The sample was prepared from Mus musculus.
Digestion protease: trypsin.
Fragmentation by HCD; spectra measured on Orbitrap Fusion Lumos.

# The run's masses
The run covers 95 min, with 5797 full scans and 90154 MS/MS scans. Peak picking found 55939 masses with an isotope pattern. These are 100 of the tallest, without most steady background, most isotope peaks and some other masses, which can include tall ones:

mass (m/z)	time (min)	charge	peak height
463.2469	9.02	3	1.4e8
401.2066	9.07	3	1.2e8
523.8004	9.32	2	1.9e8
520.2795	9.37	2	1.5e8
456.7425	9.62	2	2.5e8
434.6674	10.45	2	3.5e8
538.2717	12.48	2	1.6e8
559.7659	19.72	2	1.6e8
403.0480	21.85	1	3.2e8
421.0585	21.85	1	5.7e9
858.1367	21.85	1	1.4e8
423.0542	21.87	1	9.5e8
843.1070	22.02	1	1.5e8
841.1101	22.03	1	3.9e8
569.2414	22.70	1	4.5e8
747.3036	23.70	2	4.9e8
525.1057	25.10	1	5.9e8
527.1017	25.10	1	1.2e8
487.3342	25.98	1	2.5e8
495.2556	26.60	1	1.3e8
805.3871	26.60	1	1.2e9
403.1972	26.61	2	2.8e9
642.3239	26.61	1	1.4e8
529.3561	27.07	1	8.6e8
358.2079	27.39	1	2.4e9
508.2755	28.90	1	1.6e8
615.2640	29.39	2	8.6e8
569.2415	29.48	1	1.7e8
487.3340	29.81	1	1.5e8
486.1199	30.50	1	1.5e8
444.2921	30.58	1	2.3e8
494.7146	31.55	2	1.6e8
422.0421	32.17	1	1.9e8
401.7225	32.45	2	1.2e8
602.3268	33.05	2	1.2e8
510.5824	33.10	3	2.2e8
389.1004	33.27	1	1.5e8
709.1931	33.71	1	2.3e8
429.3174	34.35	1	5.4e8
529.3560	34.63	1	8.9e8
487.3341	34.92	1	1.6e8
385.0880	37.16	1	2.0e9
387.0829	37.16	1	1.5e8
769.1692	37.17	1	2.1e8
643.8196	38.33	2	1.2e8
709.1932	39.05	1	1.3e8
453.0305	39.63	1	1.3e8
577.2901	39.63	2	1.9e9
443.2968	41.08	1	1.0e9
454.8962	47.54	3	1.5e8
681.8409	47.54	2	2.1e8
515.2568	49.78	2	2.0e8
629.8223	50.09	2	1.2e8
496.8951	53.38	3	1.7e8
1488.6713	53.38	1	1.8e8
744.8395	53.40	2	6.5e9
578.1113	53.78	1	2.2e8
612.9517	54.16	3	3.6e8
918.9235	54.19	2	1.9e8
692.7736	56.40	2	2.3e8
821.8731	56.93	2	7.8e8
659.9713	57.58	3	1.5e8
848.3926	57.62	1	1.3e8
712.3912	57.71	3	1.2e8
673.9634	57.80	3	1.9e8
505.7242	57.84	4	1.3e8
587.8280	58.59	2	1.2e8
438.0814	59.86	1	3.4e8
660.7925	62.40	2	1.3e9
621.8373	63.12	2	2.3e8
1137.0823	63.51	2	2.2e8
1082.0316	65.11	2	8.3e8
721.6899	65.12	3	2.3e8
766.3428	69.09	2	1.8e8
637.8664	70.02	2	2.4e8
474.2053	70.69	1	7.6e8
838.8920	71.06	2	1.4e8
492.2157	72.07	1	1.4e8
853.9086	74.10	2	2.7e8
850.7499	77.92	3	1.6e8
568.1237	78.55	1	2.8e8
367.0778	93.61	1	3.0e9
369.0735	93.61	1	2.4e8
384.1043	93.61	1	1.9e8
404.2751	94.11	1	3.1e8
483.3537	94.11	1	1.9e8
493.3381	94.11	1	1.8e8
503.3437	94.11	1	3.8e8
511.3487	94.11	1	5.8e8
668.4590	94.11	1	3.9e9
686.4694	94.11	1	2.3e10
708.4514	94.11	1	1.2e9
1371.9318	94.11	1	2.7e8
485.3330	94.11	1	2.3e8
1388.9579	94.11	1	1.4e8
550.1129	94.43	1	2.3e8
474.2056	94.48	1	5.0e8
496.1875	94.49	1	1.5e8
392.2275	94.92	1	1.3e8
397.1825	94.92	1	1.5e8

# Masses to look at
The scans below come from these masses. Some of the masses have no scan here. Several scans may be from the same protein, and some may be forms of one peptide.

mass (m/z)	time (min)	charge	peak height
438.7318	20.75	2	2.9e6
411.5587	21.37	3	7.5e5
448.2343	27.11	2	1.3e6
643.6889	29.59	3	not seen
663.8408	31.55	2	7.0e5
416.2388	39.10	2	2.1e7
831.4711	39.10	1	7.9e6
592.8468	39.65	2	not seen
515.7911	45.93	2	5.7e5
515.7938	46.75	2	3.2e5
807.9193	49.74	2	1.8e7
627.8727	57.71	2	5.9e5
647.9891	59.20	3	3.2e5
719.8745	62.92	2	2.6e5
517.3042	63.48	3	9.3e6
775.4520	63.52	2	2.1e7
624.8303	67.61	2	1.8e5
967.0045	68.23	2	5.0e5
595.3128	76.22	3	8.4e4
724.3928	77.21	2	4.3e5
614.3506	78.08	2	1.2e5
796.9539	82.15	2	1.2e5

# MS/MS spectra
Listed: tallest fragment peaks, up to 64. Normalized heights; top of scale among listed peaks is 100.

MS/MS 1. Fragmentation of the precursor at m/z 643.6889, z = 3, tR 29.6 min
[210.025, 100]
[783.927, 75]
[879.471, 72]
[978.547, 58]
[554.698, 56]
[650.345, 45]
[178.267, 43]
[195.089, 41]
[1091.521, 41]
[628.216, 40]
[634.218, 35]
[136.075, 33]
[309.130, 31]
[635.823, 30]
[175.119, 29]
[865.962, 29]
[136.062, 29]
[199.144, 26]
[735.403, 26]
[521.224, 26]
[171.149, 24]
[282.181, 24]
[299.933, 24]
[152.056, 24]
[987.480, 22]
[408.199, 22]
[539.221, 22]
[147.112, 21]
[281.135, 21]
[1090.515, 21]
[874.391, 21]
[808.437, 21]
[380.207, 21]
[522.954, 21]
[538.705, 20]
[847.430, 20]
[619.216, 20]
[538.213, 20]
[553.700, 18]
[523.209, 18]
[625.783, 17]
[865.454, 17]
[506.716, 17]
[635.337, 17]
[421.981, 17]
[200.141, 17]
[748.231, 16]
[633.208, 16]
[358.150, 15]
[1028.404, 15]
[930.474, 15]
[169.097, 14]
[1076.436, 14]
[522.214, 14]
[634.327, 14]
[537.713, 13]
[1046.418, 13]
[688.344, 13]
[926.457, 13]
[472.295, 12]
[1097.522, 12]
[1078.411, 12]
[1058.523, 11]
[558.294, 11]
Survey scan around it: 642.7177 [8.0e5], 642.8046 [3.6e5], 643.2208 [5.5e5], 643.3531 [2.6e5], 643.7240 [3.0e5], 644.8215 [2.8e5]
Putative peptide: VVYPGLPSHPQHELAKR picked at isotope +1 0.90
Protein: Cystathionine gamma-lyase (Cth, Q8VCN5)
Annotation:
  136.075 Y immonium
  171.149 a2
  175.119 y1
  199.144 b2
  522.954 y14^3
  650.345 y11^2
  735.403 y13^2
  783.927 y14^2
  865.454 y15^2
  865.962 y15^2+i
  978.547 y8

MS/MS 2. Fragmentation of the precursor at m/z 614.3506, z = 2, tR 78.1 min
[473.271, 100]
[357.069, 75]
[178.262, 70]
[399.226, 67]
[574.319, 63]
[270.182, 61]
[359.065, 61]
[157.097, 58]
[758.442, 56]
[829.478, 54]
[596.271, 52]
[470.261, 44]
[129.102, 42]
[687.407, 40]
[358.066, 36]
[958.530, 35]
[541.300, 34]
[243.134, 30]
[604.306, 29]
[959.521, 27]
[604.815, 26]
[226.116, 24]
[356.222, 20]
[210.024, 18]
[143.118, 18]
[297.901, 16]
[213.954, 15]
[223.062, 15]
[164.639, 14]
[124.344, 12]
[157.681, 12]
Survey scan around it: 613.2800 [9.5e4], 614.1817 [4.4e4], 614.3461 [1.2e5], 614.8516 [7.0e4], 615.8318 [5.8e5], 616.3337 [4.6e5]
Putative peptide: [+43.0058]-LLEAAITPQTK 0.90
Protein: Cystathionine gamma-lyase (Cth, Q8VCN5)
Annotation:
  129.102 a1
  157.097 b1
  243.134 int LE
  270.182 b2
  399.226 b3
  470.261 b4
  473.271 y4
  541.300 b5
  574.319 y5
  687.407 y6
  758.442 y7
  829.478 y8
  958.530 y9

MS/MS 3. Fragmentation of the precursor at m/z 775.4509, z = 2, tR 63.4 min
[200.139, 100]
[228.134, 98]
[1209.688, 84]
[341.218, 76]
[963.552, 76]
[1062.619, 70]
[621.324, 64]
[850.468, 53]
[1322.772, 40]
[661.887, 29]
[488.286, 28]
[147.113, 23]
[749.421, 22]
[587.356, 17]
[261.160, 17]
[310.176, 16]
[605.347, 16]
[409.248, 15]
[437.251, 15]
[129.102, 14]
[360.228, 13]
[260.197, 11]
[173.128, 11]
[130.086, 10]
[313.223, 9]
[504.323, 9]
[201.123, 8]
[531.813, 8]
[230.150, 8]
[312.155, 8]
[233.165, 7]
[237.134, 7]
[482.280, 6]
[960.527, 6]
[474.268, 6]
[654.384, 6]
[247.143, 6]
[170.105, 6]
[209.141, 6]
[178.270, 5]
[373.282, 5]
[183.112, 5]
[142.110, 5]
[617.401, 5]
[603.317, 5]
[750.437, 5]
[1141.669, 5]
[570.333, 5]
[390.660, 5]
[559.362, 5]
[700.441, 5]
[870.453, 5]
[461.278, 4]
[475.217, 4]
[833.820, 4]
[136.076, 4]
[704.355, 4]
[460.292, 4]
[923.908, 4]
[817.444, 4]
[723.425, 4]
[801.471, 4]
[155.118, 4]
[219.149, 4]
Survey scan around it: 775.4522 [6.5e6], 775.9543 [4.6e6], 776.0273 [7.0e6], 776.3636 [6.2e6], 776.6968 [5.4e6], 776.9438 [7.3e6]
Putative peptide: NILFVITKPDVYK 0.99
Protein: Nascent polypeptide-associated complex subunit alpha (Naca, Q60817)
Annotation:
  129.102 y1-18
  130.086 y1-17
  136.076 Y immonium
  147.113 y1
  200.139 a2
  219.149 int FV-28
  228.134 b2
  230.150 int TK
  233.165 int LF-28
  247.143 int FV
  261.160 int LF
  310.176 y2
  312.155 int PDV
  313.223 a3
  341.218 b3
  360.228 int LFV
  409.248 y3
  460.292 a4
  461.278 int FVIT
  475.217 int PDVY
  482.280 y8^2
  488.286 b4
  531.813 y9^2
  559.362 a5
  570.333 b5-17
  587.356 b5
  603.317 y5-18
  605.347 y10^2
  621.324 y5
  661.887 y11^2
  700.441 b6
  749.421 y6
  850.468 y7
  963.552 y8
  1062.619 y9
  1141.669 b10
  1209.688 y10
  1322.772 y11

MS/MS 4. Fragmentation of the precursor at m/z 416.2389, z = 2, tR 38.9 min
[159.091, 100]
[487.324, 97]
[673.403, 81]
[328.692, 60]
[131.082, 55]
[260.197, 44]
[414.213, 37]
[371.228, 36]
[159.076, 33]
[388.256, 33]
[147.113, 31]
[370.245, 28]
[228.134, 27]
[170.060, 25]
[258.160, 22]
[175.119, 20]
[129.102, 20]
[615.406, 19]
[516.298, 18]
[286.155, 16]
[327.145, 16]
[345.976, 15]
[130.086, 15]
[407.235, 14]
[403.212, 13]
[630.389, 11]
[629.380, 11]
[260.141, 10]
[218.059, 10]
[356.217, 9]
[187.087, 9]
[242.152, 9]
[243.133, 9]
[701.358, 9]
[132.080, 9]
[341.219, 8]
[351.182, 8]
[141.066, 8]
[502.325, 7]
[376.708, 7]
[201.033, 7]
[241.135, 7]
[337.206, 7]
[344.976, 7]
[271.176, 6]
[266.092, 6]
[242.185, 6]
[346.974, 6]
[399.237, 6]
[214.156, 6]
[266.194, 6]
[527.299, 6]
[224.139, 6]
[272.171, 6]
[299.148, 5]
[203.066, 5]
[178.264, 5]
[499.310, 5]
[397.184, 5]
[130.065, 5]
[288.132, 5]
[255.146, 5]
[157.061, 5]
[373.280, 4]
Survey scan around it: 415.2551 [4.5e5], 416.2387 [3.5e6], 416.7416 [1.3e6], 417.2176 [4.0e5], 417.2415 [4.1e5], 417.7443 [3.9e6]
Putative peptide: GTWVQLK 0.98
Protein: Large ribosomal subunit protein eL21 (Rpl21, O09167)
Annotation:
  129.102 y1-18
  130.086 y1-17
  131.082 a2
  141.066 b2-18
  147.113 y1
  159.076 b2
  159.091 W immonium
  214.156 int QL-28
  228.134 int VQ
  242.152 int QL
  242.185 y2-18
  258.160 int WV-28
  260.141 int TW-28
  260.197 y2
  286.155 int WV
  288.132 int TW
  327.145 b3-18
  328.692 y5-17^2
  337.206 y5^2
  341.219 int VQL
  370.245 y3-18
  371.228 y3-17
  388.256 y3
  407.235 p-18^2
  414.213 int WVQ
  487.324 y4
  527.299 int WVQL
  673.403 y5

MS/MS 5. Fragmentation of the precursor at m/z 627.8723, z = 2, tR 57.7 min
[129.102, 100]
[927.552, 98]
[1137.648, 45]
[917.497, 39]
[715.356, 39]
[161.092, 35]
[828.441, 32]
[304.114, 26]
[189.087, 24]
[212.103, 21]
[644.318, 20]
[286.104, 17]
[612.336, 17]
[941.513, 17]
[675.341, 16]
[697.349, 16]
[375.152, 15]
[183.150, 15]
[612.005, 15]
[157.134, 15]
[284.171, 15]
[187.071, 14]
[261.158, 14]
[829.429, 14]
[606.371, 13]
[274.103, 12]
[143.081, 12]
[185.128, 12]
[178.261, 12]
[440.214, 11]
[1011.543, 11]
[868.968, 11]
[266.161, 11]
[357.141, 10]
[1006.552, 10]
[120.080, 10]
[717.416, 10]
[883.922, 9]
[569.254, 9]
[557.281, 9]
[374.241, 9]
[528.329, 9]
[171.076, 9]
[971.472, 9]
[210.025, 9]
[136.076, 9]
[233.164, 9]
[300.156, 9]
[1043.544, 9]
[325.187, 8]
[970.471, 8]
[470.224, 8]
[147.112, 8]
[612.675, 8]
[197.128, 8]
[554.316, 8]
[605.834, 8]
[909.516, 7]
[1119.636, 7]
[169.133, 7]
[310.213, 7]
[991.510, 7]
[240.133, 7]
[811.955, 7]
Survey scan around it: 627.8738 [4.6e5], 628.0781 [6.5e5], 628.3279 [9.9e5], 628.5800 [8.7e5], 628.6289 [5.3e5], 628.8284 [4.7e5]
Putative peptide: [+43.0058]-GVKPITLELGGK 0.30
Protein: 4-trimethylaminobutyraldehyde dehydrogenase (Aldh9a1, Q9JLJ2), if the peptide is right
Annotation:
  129.102 y1-18
  147.112 y1
  261.158 y3
  374.241 y4
  528.329 y10^2
  717.416 y7
  927.552 y9

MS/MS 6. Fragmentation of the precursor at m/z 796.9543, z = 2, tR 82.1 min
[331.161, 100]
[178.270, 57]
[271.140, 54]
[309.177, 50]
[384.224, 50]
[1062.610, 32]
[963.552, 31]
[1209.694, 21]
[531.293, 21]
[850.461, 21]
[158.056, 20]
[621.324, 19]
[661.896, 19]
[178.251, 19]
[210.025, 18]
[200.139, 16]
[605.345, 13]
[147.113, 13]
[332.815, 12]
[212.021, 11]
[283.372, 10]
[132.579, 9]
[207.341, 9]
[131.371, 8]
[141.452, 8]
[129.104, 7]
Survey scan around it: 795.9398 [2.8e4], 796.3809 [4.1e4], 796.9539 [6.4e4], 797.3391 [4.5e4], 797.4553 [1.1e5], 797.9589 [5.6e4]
Relative to scan 3, this peptide measures about 43.01 Da heavier. Recurring here: that scan's y1, y5, y7, y8, y9, y10, y10^2 and y11^2. Shifted by that mass: scan 3's b2 to 271.140, b3 to 384.224, b4 to 531.293.
Putative peptide: [+43.0058]-NILFVITKPDVYK 0.85
Protein: Nascent polypeptide-associated complex subunit alpha (Naca, Q60817)
Annotation:
  129.104 y1-18
  147.113 y1
  158.056 b1
  271.140 b2
  384.224 b3
  531.293 b4
  605.345 y10^2
  621.324 y5
  661.896 y11^2
  850.461 y7
  963.552 y8
  1062.610 y9
  1209.694 y10

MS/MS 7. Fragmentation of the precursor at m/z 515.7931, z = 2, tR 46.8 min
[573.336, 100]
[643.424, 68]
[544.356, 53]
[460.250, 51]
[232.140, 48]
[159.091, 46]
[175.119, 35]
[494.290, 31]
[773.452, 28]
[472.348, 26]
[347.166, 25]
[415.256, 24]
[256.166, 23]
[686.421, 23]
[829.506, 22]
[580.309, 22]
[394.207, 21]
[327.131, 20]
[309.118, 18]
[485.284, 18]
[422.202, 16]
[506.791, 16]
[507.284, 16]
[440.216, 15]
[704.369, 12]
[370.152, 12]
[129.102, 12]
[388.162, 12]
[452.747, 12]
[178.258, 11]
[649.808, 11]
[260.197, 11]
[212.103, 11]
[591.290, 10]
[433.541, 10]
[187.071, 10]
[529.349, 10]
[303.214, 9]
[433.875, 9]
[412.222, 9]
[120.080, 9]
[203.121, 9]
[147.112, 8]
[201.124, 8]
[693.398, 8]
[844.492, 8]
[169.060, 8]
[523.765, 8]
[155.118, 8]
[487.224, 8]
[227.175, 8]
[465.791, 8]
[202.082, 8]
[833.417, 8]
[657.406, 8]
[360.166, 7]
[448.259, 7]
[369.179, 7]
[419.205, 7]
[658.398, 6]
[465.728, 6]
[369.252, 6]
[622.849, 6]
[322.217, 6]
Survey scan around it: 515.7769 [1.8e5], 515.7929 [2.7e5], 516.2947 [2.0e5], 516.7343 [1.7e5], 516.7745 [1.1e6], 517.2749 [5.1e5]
Putative peptide: [+43.0058]-GTWVQLKR 0.75
Protein: Large ribosomal subunit protein eL21 (Rpl21, O09167), if the peptide is right
Annotation:
  159.091 W immonium
  175.119 y1
  202.082 b2
  303.214 y2
  322.217 y5^2
  360.166 a3
  370.152 b3-18
  388.162 b3
  415.256 y6^2
  506.791 p-18^2
  507.284 p-17^2
  544.356 y4
  643.424 y5
  829.506 y6

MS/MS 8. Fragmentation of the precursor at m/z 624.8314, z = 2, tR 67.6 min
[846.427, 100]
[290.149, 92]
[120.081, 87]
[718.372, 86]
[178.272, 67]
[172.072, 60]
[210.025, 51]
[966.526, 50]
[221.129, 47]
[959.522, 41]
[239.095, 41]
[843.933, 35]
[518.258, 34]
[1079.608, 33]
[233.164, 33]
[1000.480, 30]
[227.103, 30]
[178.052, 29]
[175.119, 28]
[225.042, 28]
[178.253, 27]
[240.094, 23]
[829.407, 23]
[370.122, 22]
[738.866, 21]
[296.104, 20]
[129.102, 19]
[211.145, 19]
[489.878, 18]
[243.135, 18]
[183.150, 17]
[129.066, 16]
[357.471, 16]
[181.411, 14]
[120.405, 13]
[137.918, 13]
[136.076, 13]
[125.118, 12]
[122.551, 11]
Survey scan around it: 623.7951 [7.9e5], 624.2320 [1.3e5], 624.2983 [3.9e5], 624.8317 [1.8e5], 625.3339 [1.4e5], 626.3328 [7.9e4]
Putative peptide: AAFLQSLVEDR 0.99
Protein: Protein transport protein Sec24A (Sec24a, Q3U2P1)
Annotation:
  120.081 F immonium
  175.119 y1
  290.149 b3
  518.258 y4
  718.372 y6
  829.407 y7-17
  846.427 y7
  959.522 b9

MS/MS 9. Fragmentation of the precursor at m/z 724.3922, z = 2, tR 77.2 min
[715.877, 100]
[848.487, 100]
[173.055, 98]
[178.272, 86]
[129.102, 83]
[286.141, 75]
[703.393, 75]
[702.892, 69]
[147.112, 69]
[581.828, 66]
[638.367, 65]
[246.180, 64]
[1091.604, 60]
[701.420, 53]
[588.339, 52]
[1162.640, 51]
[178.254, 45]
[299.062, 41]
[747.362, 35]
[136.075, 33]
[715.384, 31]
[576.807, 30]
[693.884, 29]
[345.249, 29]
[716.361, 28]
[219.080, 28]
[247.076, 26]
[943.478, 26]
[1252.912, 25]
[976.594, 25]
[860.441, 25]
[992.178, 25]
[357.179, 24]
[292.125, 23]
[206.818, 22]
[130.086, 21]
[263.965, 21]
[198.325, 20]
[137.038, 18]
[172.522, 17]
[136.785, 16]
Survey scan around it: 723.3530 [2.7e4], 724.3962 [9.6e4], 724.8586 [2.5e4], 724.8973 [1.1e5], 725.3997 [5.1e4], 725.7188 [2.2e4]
Putative peptide: [+43.0058]-EIADKFINEVVK 0.90
Protein: 4-trimethylaminobutyraldehyde dehydrogenase (Aldh9a1, Q9JLJ2)
Annotation:
  129.102 y1-18
  130.086 y1-17
  147.112 y1
  173.055 b1
  246.180 y2
  286.141 b2
  345.249 y3
  357.179 b3
  581.828 y10^2
  588.339 y5
  638.367 y11^2
  701.420 y6
  715.384 p-18^2
  715.877 p-17^2
  747.362 b6
  848.487 y7
  860.441 b7
  976.594 y8
  1091.604 y9
  1162.640 y10

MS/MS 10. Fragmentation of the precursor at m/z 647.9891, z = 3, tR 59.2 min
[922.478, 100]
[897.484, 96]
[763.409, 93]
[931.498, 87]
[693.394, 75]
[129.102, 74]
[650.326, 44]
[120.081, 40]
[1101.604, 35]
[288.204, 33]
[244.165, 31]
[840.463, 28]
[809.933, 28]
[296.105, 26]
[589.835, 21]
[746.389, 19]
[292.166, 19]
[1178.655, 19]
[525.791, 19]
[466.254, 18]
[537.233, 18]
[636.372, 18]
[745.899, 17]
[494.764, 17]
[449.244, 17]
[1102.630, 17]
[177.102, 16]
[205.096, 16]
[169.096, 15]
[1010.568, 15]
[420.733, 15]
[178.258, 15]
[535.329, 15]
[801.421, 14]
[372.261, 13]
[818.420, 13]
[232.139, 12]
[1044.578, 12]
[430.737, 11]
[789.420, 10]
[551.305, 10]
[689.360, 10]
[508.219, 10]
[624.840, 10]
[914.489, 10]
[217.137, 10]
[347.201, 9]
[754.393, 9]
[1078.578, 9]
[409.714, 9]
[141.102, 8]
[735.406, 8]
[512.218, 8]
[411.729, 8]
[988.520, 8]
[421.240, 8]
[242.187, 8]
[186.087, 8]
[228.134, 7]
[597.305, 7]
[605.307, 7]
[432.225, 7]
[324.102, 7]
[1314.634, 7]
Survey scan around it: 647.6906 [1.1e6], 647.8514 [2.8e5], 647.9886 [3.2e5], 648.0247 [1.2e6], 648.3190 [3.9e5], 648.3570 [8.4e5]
Putative peptide: C[+57.0215]YQLEFGRDLEKDIR 0.99
Protein: Annexin A7 (Anxa7, Q07076)
Annotation:
  120.081 F immonium
  288.204 y2
  296.105 a2
  324.102 b2
  551.305 y9^2
  624.840 y10^2
  689.360 y11^2
  745.899 y12^2
  801.421 y13-17^2
  809.933 y13^2
  1044.578 y8
  1101.604 y9
Probably mixed in: LNDGHLIPALGFGTYKPK, charge 3, m/z 647.69; its peaks: b2 228.134, y2 244.165, y3 372.261, y4 535.329, y5 636.372, b6 650.326, y6 693.394, b7 763.409, y7 840.463, y8 897.484, b9 931.498, y9 1010.568, y11 1178.655

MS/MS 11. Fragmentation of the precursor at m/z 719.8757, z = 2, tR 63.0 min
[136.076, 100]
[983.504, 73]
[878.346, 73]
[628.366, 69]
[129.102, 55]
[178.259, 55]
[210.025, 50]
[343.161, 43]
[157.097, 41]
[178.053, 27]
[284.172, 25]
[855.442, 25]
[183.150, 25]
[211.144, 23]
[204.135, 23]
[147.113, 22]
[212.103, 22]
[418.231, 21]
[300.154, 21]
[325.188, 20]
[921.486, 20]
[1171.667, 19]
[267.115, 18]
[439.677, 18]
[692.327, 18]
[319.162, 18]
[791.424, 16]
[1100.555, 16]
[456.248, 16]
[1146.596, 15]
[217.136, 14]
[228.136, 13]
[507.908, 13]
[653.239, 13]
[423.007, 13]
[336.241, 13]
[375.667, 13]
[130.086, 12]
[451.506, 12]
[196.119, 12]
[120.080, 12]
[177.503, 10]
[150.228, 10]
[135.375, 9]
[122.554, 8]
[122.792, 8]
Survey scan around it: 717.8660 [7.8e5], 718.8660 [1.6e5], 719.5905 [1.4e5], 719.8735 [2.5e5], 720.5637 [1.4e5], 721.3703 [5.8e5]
Putative peptide: [+43.0058]-LADIGAC[+57.0215]AQIVHK 0.90
Protein: Cystathionine gamma-lyase (Cth, Q8VCN5)
Annotation:
  129.102 a1
  130.086 y1-17
  147.113 y1
  157.097 b1
  228.136 b2
  284.172 y2
  300.154 int ADI
  343.161 b3
  456.248 b4
  855.442 y7
  983.504 y9

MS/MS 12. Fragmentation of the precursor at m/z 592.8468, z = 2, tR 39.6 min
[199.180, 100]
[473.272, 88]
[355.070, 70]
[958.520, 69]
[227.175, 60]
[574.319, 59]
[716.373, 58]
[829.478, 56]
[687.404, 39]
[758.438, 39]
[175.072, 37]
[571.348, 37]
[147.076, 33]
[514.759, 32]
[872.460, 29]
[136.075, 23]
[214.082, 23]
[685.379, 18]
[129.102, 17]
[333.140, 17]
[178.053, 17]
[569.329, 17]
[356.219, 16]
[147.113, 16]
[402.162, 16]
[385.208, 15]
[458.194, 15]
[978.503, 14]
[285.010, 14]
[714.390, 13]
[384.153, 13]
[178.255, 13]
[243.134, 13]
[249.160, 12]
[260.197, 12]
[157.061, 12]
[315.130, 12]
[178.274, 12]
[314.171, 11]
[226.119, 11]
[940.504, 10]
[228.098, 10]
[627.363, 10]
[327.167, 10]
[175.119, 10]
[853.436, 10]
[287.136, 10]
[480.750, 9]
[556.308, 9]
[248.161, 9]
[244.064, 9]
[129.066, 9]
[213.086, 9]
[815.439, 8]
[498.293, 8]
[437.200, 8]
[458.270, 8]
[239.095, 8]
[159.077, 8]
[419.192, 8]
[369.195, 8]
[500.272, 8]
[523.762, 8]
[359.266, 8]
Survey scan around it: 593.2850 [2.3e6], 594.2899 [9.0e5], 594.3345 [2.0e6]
Compared with scan 2, this peptide measures about 43.01 Da lighter. Recurring here: that scan's y4, y5, y6, y7, y8 and y9. Shifted by that mass: scan 2's b2 to 227.175, b3 to 356.219, b5 to 498.293.
Putative peptide: LLEAAITPQTK 0.99
Protein: Cystathionine gamma-lyase (Cth, Q8VCN5)
Annotation:
  129.102 y1-18
  147.113 y1
  199.180 a2
  226.119 int PQ
  227.175 b2
  243.134 int LE
  248.161 y2
  314.171 int LEA
  327.167 int TPQ
  356.219 b3
  385.208 int LEAA
  473.272 y4
  498.293 b5
  556.308 y5-18
  574.319 y5
  687.404 y6
  758.438 y7
  829.478 y8
  940.504 y9-18
  958.520 y9

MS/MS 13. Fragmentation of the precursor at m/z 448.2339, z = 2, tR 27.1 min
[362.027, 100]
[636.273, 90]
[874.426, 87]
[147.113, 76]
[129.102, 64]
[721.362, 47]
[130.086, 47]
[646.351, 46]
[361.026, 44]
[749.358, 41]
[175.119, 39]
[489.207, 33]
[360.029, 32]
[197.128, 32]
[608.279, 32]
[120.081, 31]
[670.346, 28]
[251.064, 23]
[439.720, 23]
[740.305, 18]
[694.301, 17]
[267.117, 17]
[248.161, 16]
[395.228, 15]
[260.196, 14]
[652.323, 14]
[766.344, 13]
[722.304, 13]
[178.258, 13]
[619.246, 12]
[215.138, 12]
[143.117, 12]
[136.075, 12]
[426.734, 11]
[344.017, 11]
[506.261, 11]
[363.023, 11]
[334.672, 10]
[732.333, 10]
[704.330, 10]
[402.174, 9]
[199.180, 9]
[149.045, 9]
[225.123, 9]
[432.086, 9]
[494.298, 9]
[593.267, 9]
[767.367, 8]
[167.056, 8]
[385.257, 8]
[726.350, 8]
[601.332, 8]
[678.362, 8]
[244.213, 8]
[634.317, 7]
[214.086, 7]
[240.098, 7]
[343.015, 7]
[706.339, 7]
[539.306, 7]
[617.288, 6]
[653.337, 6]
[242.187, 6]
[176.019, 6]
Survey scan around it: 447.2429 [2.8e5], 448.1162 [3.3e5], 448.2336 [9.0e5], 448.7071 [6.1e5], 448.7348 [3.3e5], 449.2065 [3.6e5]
Putative peptide: [+43.0058]-SRDSFLK 0.50
Protein: Large ribosomal subunit protein eL21 (Rpl21, O09167), if the peptide is right
Annotation:
  120.081 F immonium
  129.102 y1-18
  130.086 y1-17
  147.113 y1
  242.187 y2-18
  260.196 y2
  402.174 b3
  439.720 p-17^2
  489.207 b4
  494.298 y4
  608.279 a5
  619.246 b5-17
  636.273 b5
  721.362 a6
  732.333 b6-17
  749.358 b6

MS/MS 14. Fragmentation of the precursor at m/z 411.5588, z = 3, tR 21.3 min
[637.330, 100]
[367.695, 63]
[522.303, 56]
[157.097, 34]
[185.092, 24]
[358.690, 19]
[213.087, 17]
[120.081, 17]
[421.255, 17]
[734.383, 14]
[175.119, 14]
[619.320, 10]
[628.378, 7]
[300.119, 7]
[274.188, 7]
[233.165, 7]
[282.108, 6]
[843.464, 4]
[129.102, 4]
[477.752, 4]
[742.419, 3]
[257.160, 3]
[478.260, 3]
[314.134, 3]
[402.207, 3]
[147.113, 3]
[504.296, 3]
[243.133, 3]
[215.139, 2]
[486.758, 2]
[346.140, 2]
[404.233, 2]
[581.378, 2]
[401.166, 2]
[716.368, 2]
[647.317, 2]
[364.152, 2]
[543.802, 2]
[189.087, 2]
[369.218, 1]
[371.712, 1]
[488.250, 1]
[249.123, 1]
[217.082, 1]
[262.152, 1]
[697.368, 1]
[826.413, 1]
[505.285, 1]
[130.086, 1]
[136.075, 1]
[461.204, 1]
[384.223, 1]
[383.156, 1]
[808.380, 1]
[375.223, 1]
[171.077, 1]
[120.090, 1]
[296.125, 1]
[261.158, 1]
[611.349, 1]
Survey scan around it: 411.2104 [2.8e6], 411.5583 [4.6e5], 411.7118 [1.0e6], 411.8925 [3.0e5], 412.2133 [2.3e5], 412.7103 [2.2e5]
Putative peptide: FLETNPRVEK 0.90
Protein: Cystathionine gamma-lyase (Cth, Q8VCN5)
Annotation:
  120.081 F immonium
  129.102 y1-18
  130.086 y1-17
  147.113 y1
  233.165 a2
  257.160 y4-18^2
  261.158 b2
  371.712 y6^2
  375.223 y3
  477.752 y8-18^2
  486.758 y8^2
  611.349 y5-17
  628.378 y5
  742.419 y6
  843.464 y7
Probably mixed in: SPDTFVR, charge 2, m/z 411.21; its peaks: y1 175.119, b2 185.092, y2 274.188, b3 300.119, b4 401.166, y3 421.255, y4 522.303, y5 637.330, y6 734.383

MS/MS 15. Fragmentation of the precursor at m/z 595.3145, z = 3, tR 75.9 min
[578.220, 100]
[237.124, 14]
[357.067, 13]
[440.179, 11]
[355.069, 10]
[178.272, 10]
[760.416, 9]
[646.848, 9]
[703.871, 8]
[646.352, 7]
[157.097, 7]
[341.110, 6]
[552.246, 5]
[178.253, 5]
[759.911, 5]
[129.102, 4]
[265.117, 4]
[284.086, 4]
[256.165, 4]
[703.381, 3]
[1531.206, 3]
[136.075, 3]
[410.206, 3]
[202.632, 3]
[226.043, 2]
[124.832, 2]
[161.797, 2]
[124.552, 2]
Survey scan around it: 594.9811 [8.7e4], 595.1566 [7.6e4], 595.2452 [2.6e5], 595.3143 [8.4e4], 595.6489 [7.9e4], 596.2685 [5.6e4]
Putative peptide: TYINPFVNFLDQRR picked at isotope +1 0.60
Protein: Protein transport protein Sec24A (Sec24a, Q3U2P1), if the peptide is right
Annotation:
  136.075 Y immonium
  237.124 a2
  265.117 b2
  646.352 y10^2
  646.848 y10^2+i
  703.381 y11^2
  759.911 y12^2
  760.416 y12^2+i

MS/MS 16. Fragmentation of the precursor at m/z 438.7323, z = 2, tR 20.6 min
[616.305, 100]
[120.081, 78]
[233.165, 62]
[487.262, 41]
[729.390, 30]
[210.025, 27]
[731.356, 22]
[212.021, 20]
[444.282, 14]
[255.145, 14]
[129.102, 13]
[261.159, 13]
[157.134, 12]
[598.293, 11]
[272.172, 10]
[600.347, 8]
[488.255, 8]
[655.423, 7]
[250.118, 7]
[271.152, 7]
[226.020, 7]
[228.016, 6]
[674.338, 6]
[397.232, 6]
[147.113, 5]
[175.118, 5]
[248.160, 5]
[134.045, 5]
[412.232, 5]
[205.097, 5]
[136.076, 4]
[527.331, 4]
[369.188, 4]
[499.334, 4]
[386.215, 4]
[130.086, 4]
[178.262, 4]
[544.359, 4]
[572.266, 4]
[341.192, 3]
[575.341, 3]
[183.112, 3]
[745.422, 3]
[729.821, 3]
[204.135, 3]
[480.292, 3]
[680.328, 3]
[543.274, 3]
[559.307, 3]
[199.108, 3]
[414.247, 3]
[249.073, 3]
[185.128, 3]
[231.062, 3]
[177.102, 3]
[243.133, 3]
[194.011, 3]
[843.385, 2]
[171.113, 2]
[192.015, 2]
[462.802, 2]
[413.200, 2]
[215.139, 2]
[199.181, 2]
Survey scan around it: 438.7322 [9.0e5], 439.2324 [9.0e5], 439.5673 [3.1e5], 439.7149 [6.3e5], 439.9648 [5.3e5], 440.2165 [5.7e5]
Against scan 14, this peptide measures about 356.20 Da lighter. Recurring here: that scan's b2. Shifted by that mass: that scan's y5 to 272.172 (y2 here), y6 to 386.215 (y3 here), y7 to 487.262 (y4 here).
Putative peptide: FLETNPR 0.99
Protein: Cystathionine gamma-lyase (Cth, Q8VCN5)
Annotation:
  120.081 F immonium
  175.118 y1
  215.139 int LE-28
  233.165 a2
  243.133 int LE
  255.145 y2-17
  261.159 b2
  272.172 y2
  369.188 y3-17
  386.215 y3
  487.262 y4
  598.293 y5-18
  616.305 y5
  729.390 y6
Probably mixed in: FGDDPVTK, charge 2, m/z 439.71; its peaks: y1 147.113, b2 205.097, y2 248.160, y4 444.282, y5 559.307, y6 674.338, y7 731.356

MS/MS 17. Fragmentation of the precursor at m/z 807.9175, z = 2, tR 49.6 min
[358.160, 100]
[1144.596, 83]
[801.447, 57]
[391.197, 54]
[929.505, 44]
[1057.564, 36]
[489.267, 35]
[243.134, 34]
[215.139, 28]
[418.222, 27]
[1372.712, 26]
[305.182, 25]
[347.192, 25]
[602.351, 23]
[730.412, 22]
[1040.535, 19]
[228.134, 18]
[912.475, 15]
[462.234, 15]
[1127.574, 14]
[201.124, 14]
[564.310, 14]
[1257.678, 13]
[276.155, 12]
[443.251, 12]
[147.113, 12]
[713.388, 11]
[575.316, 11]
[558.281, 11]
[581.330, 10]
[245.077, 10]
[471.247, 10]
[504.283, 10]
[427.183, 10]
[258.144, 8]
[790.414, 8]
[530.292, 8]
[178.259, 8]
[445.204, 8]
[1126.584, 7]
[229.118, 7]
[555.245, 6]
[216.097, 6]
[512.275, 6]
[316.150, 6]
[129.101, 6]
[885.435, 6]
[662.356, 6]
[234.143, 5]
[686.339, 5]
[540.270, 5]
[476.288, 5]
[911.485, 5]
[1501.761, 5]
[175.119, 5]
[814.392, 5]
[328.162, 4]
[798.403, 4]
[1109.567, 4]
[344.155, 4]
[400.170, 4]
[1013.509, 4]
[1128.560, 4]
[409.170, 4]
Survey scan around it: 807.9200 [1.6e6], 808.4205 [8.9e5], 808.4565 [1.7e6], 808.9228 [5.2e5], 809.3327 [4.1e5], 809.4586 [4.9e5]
Putative peptide: IEDLSQQAQLAAAEK 0.99
Protein: Nascent polypeptide-associated complex subunit alpha (Naca, Q60817)
Annotation:
  129.101 y1-18
  147.113 y1
  201.124 int LS
  215.139 a2
  216.097 int SQ
  229.118 int DL
  243.134 b2
  245.077 int ED
  258.144 y2-18
  276.155 y2
  316.150 int DLS
  328.162 int QQA
  344.155 int SQQ
  347.192 y3
  358.160 b3
  443.251 a4
  471.247 b4
  489.267 y5
  540.270 b5-18
  558.281 b5
  602.351 y6
  686.339 b6
  713.388 y7-17
  730.412 y7
  801.447 y8
  814.392 b7
  885.435 b8
  911.485 y9-18
  912.475 y9-17
  929.505 y9
  1040.535 y10-17
  1057.564 y10
  1126.584 b10
  1127.574 y11-17
  1144.596 y11
  1257.678 y12
  1372.712 y13
  1501.761 y14

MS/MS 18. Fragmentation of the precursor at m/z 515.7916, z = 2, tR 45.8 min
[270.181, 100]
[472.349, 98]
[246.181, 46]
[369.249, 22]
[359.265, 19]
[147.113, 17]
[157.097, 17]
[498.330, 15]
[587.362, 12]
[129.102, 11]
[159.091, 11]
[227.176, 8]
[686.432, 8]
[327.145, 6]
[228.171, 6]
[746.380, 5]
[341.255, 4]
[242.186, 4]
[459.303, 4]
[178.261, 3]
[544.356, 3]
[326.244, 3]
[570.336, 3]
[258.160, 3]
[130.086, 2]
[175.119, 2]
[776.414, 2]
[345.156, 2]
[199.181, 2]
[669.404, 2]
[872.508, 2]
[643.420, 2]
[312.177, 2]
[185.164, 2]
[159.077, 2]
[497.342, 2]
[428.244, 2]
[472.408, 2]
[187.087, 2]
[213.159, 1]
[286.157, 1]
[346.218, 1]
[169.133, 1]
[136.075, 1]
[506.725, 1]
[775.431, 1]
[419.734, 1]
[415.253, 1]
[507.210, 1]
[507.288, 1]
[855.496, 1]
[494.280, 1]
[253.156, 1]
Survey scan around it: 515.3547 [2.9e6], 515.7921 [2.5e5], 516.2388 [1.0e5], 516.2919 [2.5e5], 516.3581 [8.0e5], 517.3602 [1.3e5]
Putative peptide: GTWVQLK[+43.0058]R 0.40
Protein: Large ribosomal subunit protein eL21 (Rpl21, O09167), if the peptide is right
Annotation:
  159.077 b2
  159.091 W immonium
  175.119 y1
  327.145 b3-18
  345.156 b3
  346.218 y2
  419.734 b7-18^2
  428.244 y6-17^2
  459.303 y3
  570.336 y4-17
  587.362 y4
  669.404 y5-17
  686.432 y5
  872.508 y6

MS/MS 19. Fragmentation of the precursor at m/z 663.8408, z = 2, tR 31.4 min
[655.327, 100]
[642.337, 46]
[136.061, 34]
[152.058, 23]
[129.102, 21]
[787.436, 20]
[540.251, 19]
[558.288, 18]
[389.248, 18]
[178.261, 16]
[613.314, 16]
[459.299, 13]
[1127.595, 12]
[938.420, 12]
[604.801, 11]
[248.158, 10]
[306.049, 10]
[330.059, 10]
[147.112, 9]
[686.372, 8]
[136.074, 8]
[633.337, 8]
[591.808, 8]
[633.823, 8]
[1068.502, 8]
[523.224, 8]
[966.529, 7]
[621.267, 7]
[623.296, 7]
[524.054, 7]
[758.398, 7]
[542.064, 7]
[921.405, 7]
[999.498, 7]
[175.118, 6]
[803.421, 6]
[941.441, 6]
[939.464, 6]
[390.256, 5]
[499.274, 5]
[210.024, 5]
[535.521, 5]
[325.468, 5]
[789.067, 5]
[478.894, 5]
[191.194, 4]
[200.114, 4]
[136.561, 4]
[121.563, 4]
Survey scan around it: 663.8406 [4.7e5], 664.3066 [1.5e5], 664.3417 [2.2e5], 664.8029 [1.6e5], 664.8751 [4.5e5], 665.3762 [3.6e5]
Putative peptide: [+43.0058]-RQPDTPAELRT 0.85
Protein: Maleylacetoacetate isomerase (Gstz1, Q9WVL0)
Annotation:
  200.114 b1
  389.248 y3
  523.224 b4-17
  540.251 b4
  623.296 b5-18
  655.327 p-17^2
  686.372 y6
  787.436 y7
  921.405 b8-17
  938.420 b8
  999.498 y9

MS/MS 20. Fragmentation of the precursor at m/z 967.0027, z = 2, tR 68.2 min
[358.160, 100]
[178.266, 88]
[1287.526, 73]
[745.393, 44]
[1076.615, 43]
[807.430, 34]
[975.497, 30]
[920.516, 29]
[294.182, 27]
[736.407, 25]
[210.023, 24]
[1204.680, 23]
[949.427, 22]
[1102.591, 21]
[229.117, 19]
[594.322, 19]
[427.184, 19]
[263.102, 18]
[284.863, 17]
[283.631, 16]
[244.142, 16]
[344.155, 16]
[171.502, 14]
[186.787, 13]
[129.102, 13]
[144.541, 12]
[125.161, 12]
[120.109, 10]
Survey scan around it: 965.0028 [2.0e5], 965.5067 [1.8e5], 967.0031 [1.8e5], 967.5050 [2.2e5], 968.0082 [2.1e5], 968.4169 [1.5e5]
Putative peptide: IEDLSQQAQLAAAEK[+43.0058]FK 0.35
Protein: Nascent polypeptide-associated complex subunit alpha (Naca, Q60817), if the peptide is right
Annotation:
  129.102 y1-18
  294.182 y2
  344.155 int SQQ
  358.160 b3
  594.322 y4
  736.407 y6
  807.430 y7
  920.516 y8
  1102.591 y10-17

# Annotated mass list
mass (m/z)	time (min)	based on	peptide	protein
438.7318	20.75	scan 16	FLETNPR	Cth
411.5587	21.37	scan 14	FLETNPRVEK	Cth
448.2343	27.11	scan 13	[+43.0058]-SRDSFLK (uncertain)	Rpl21, if the peptide is right
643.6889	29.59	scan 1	VVYPGLPSHPQHELAKR picked at isotope +1	Cth
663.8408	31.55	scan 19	[+43.0058]-RQPDTPAELRT	Gstz1
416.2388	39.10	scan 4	GTWVQLK	Rpl21
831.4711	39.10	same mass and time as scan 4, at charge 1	GTWVQLK	Rpl21
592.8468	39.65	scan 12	LLEAAITPQTK	Cth
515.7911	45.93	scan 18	GTWVQLK[+43.0058]R (only a guess)	Rpl21, if the peptide is right
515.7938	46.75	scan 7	[+43.0058]-GTWVQLKR (uncertain)	Rpl21, if the peptide is right
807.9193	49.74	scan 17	IEDLSQQAQLAAAEK	Naca
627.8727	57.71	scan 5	[+43.0058]-GVKPITLELGGK (only a guess)	Aldh9a1, if the peptide is right
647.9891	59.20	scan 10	C[+57.0215]YQLEFGRDLEKDIR	Anxa7
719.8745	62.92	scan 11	[+43.0058]-LADIGAC[+57.0215]AQIVHK	Cth
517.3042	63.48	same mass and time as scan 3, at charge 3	NILFVITKPDVYK	Naca
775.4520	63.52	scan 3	NILFVITKPDVYK	Naca
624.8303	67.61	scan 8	AAFLQSLVEDR	Sec24a
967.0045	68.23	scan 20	IEDLSQQAQLAAAEK[+43.0058]FK (only a guess)	Naca, if the peptide is right
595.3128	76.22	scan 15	TYINPFVNFLDQRR picked at isotope +1 (uncertain)	Sec24a, if the peptide is right
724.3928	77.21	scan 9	[+43.0058]-EIADKFINEVVK	Aldh9a1
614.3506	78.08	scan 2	[+43.0058]-LLEAAITPQTK	Cth
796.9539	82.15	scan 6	[+43.0058]-NILFVITKPDVYK	Naca

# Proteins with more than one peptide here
- Scans 1, 2, 11, 12, 14 and 16: 5 peptides of Cystathionine gamma-lyase (Cth, Q8VCN5). These scans cover residues 141-151, 165-177 and 278-304 of its 398 residues.
- Scans 3, 6 and 17: 2 peptides of Nascent polypeptide-associated complex subunit alpha (Naca, Q60817). These scans cover residues 101-113 and 128-142 of its 215 residues. Scan 20 may belong here too.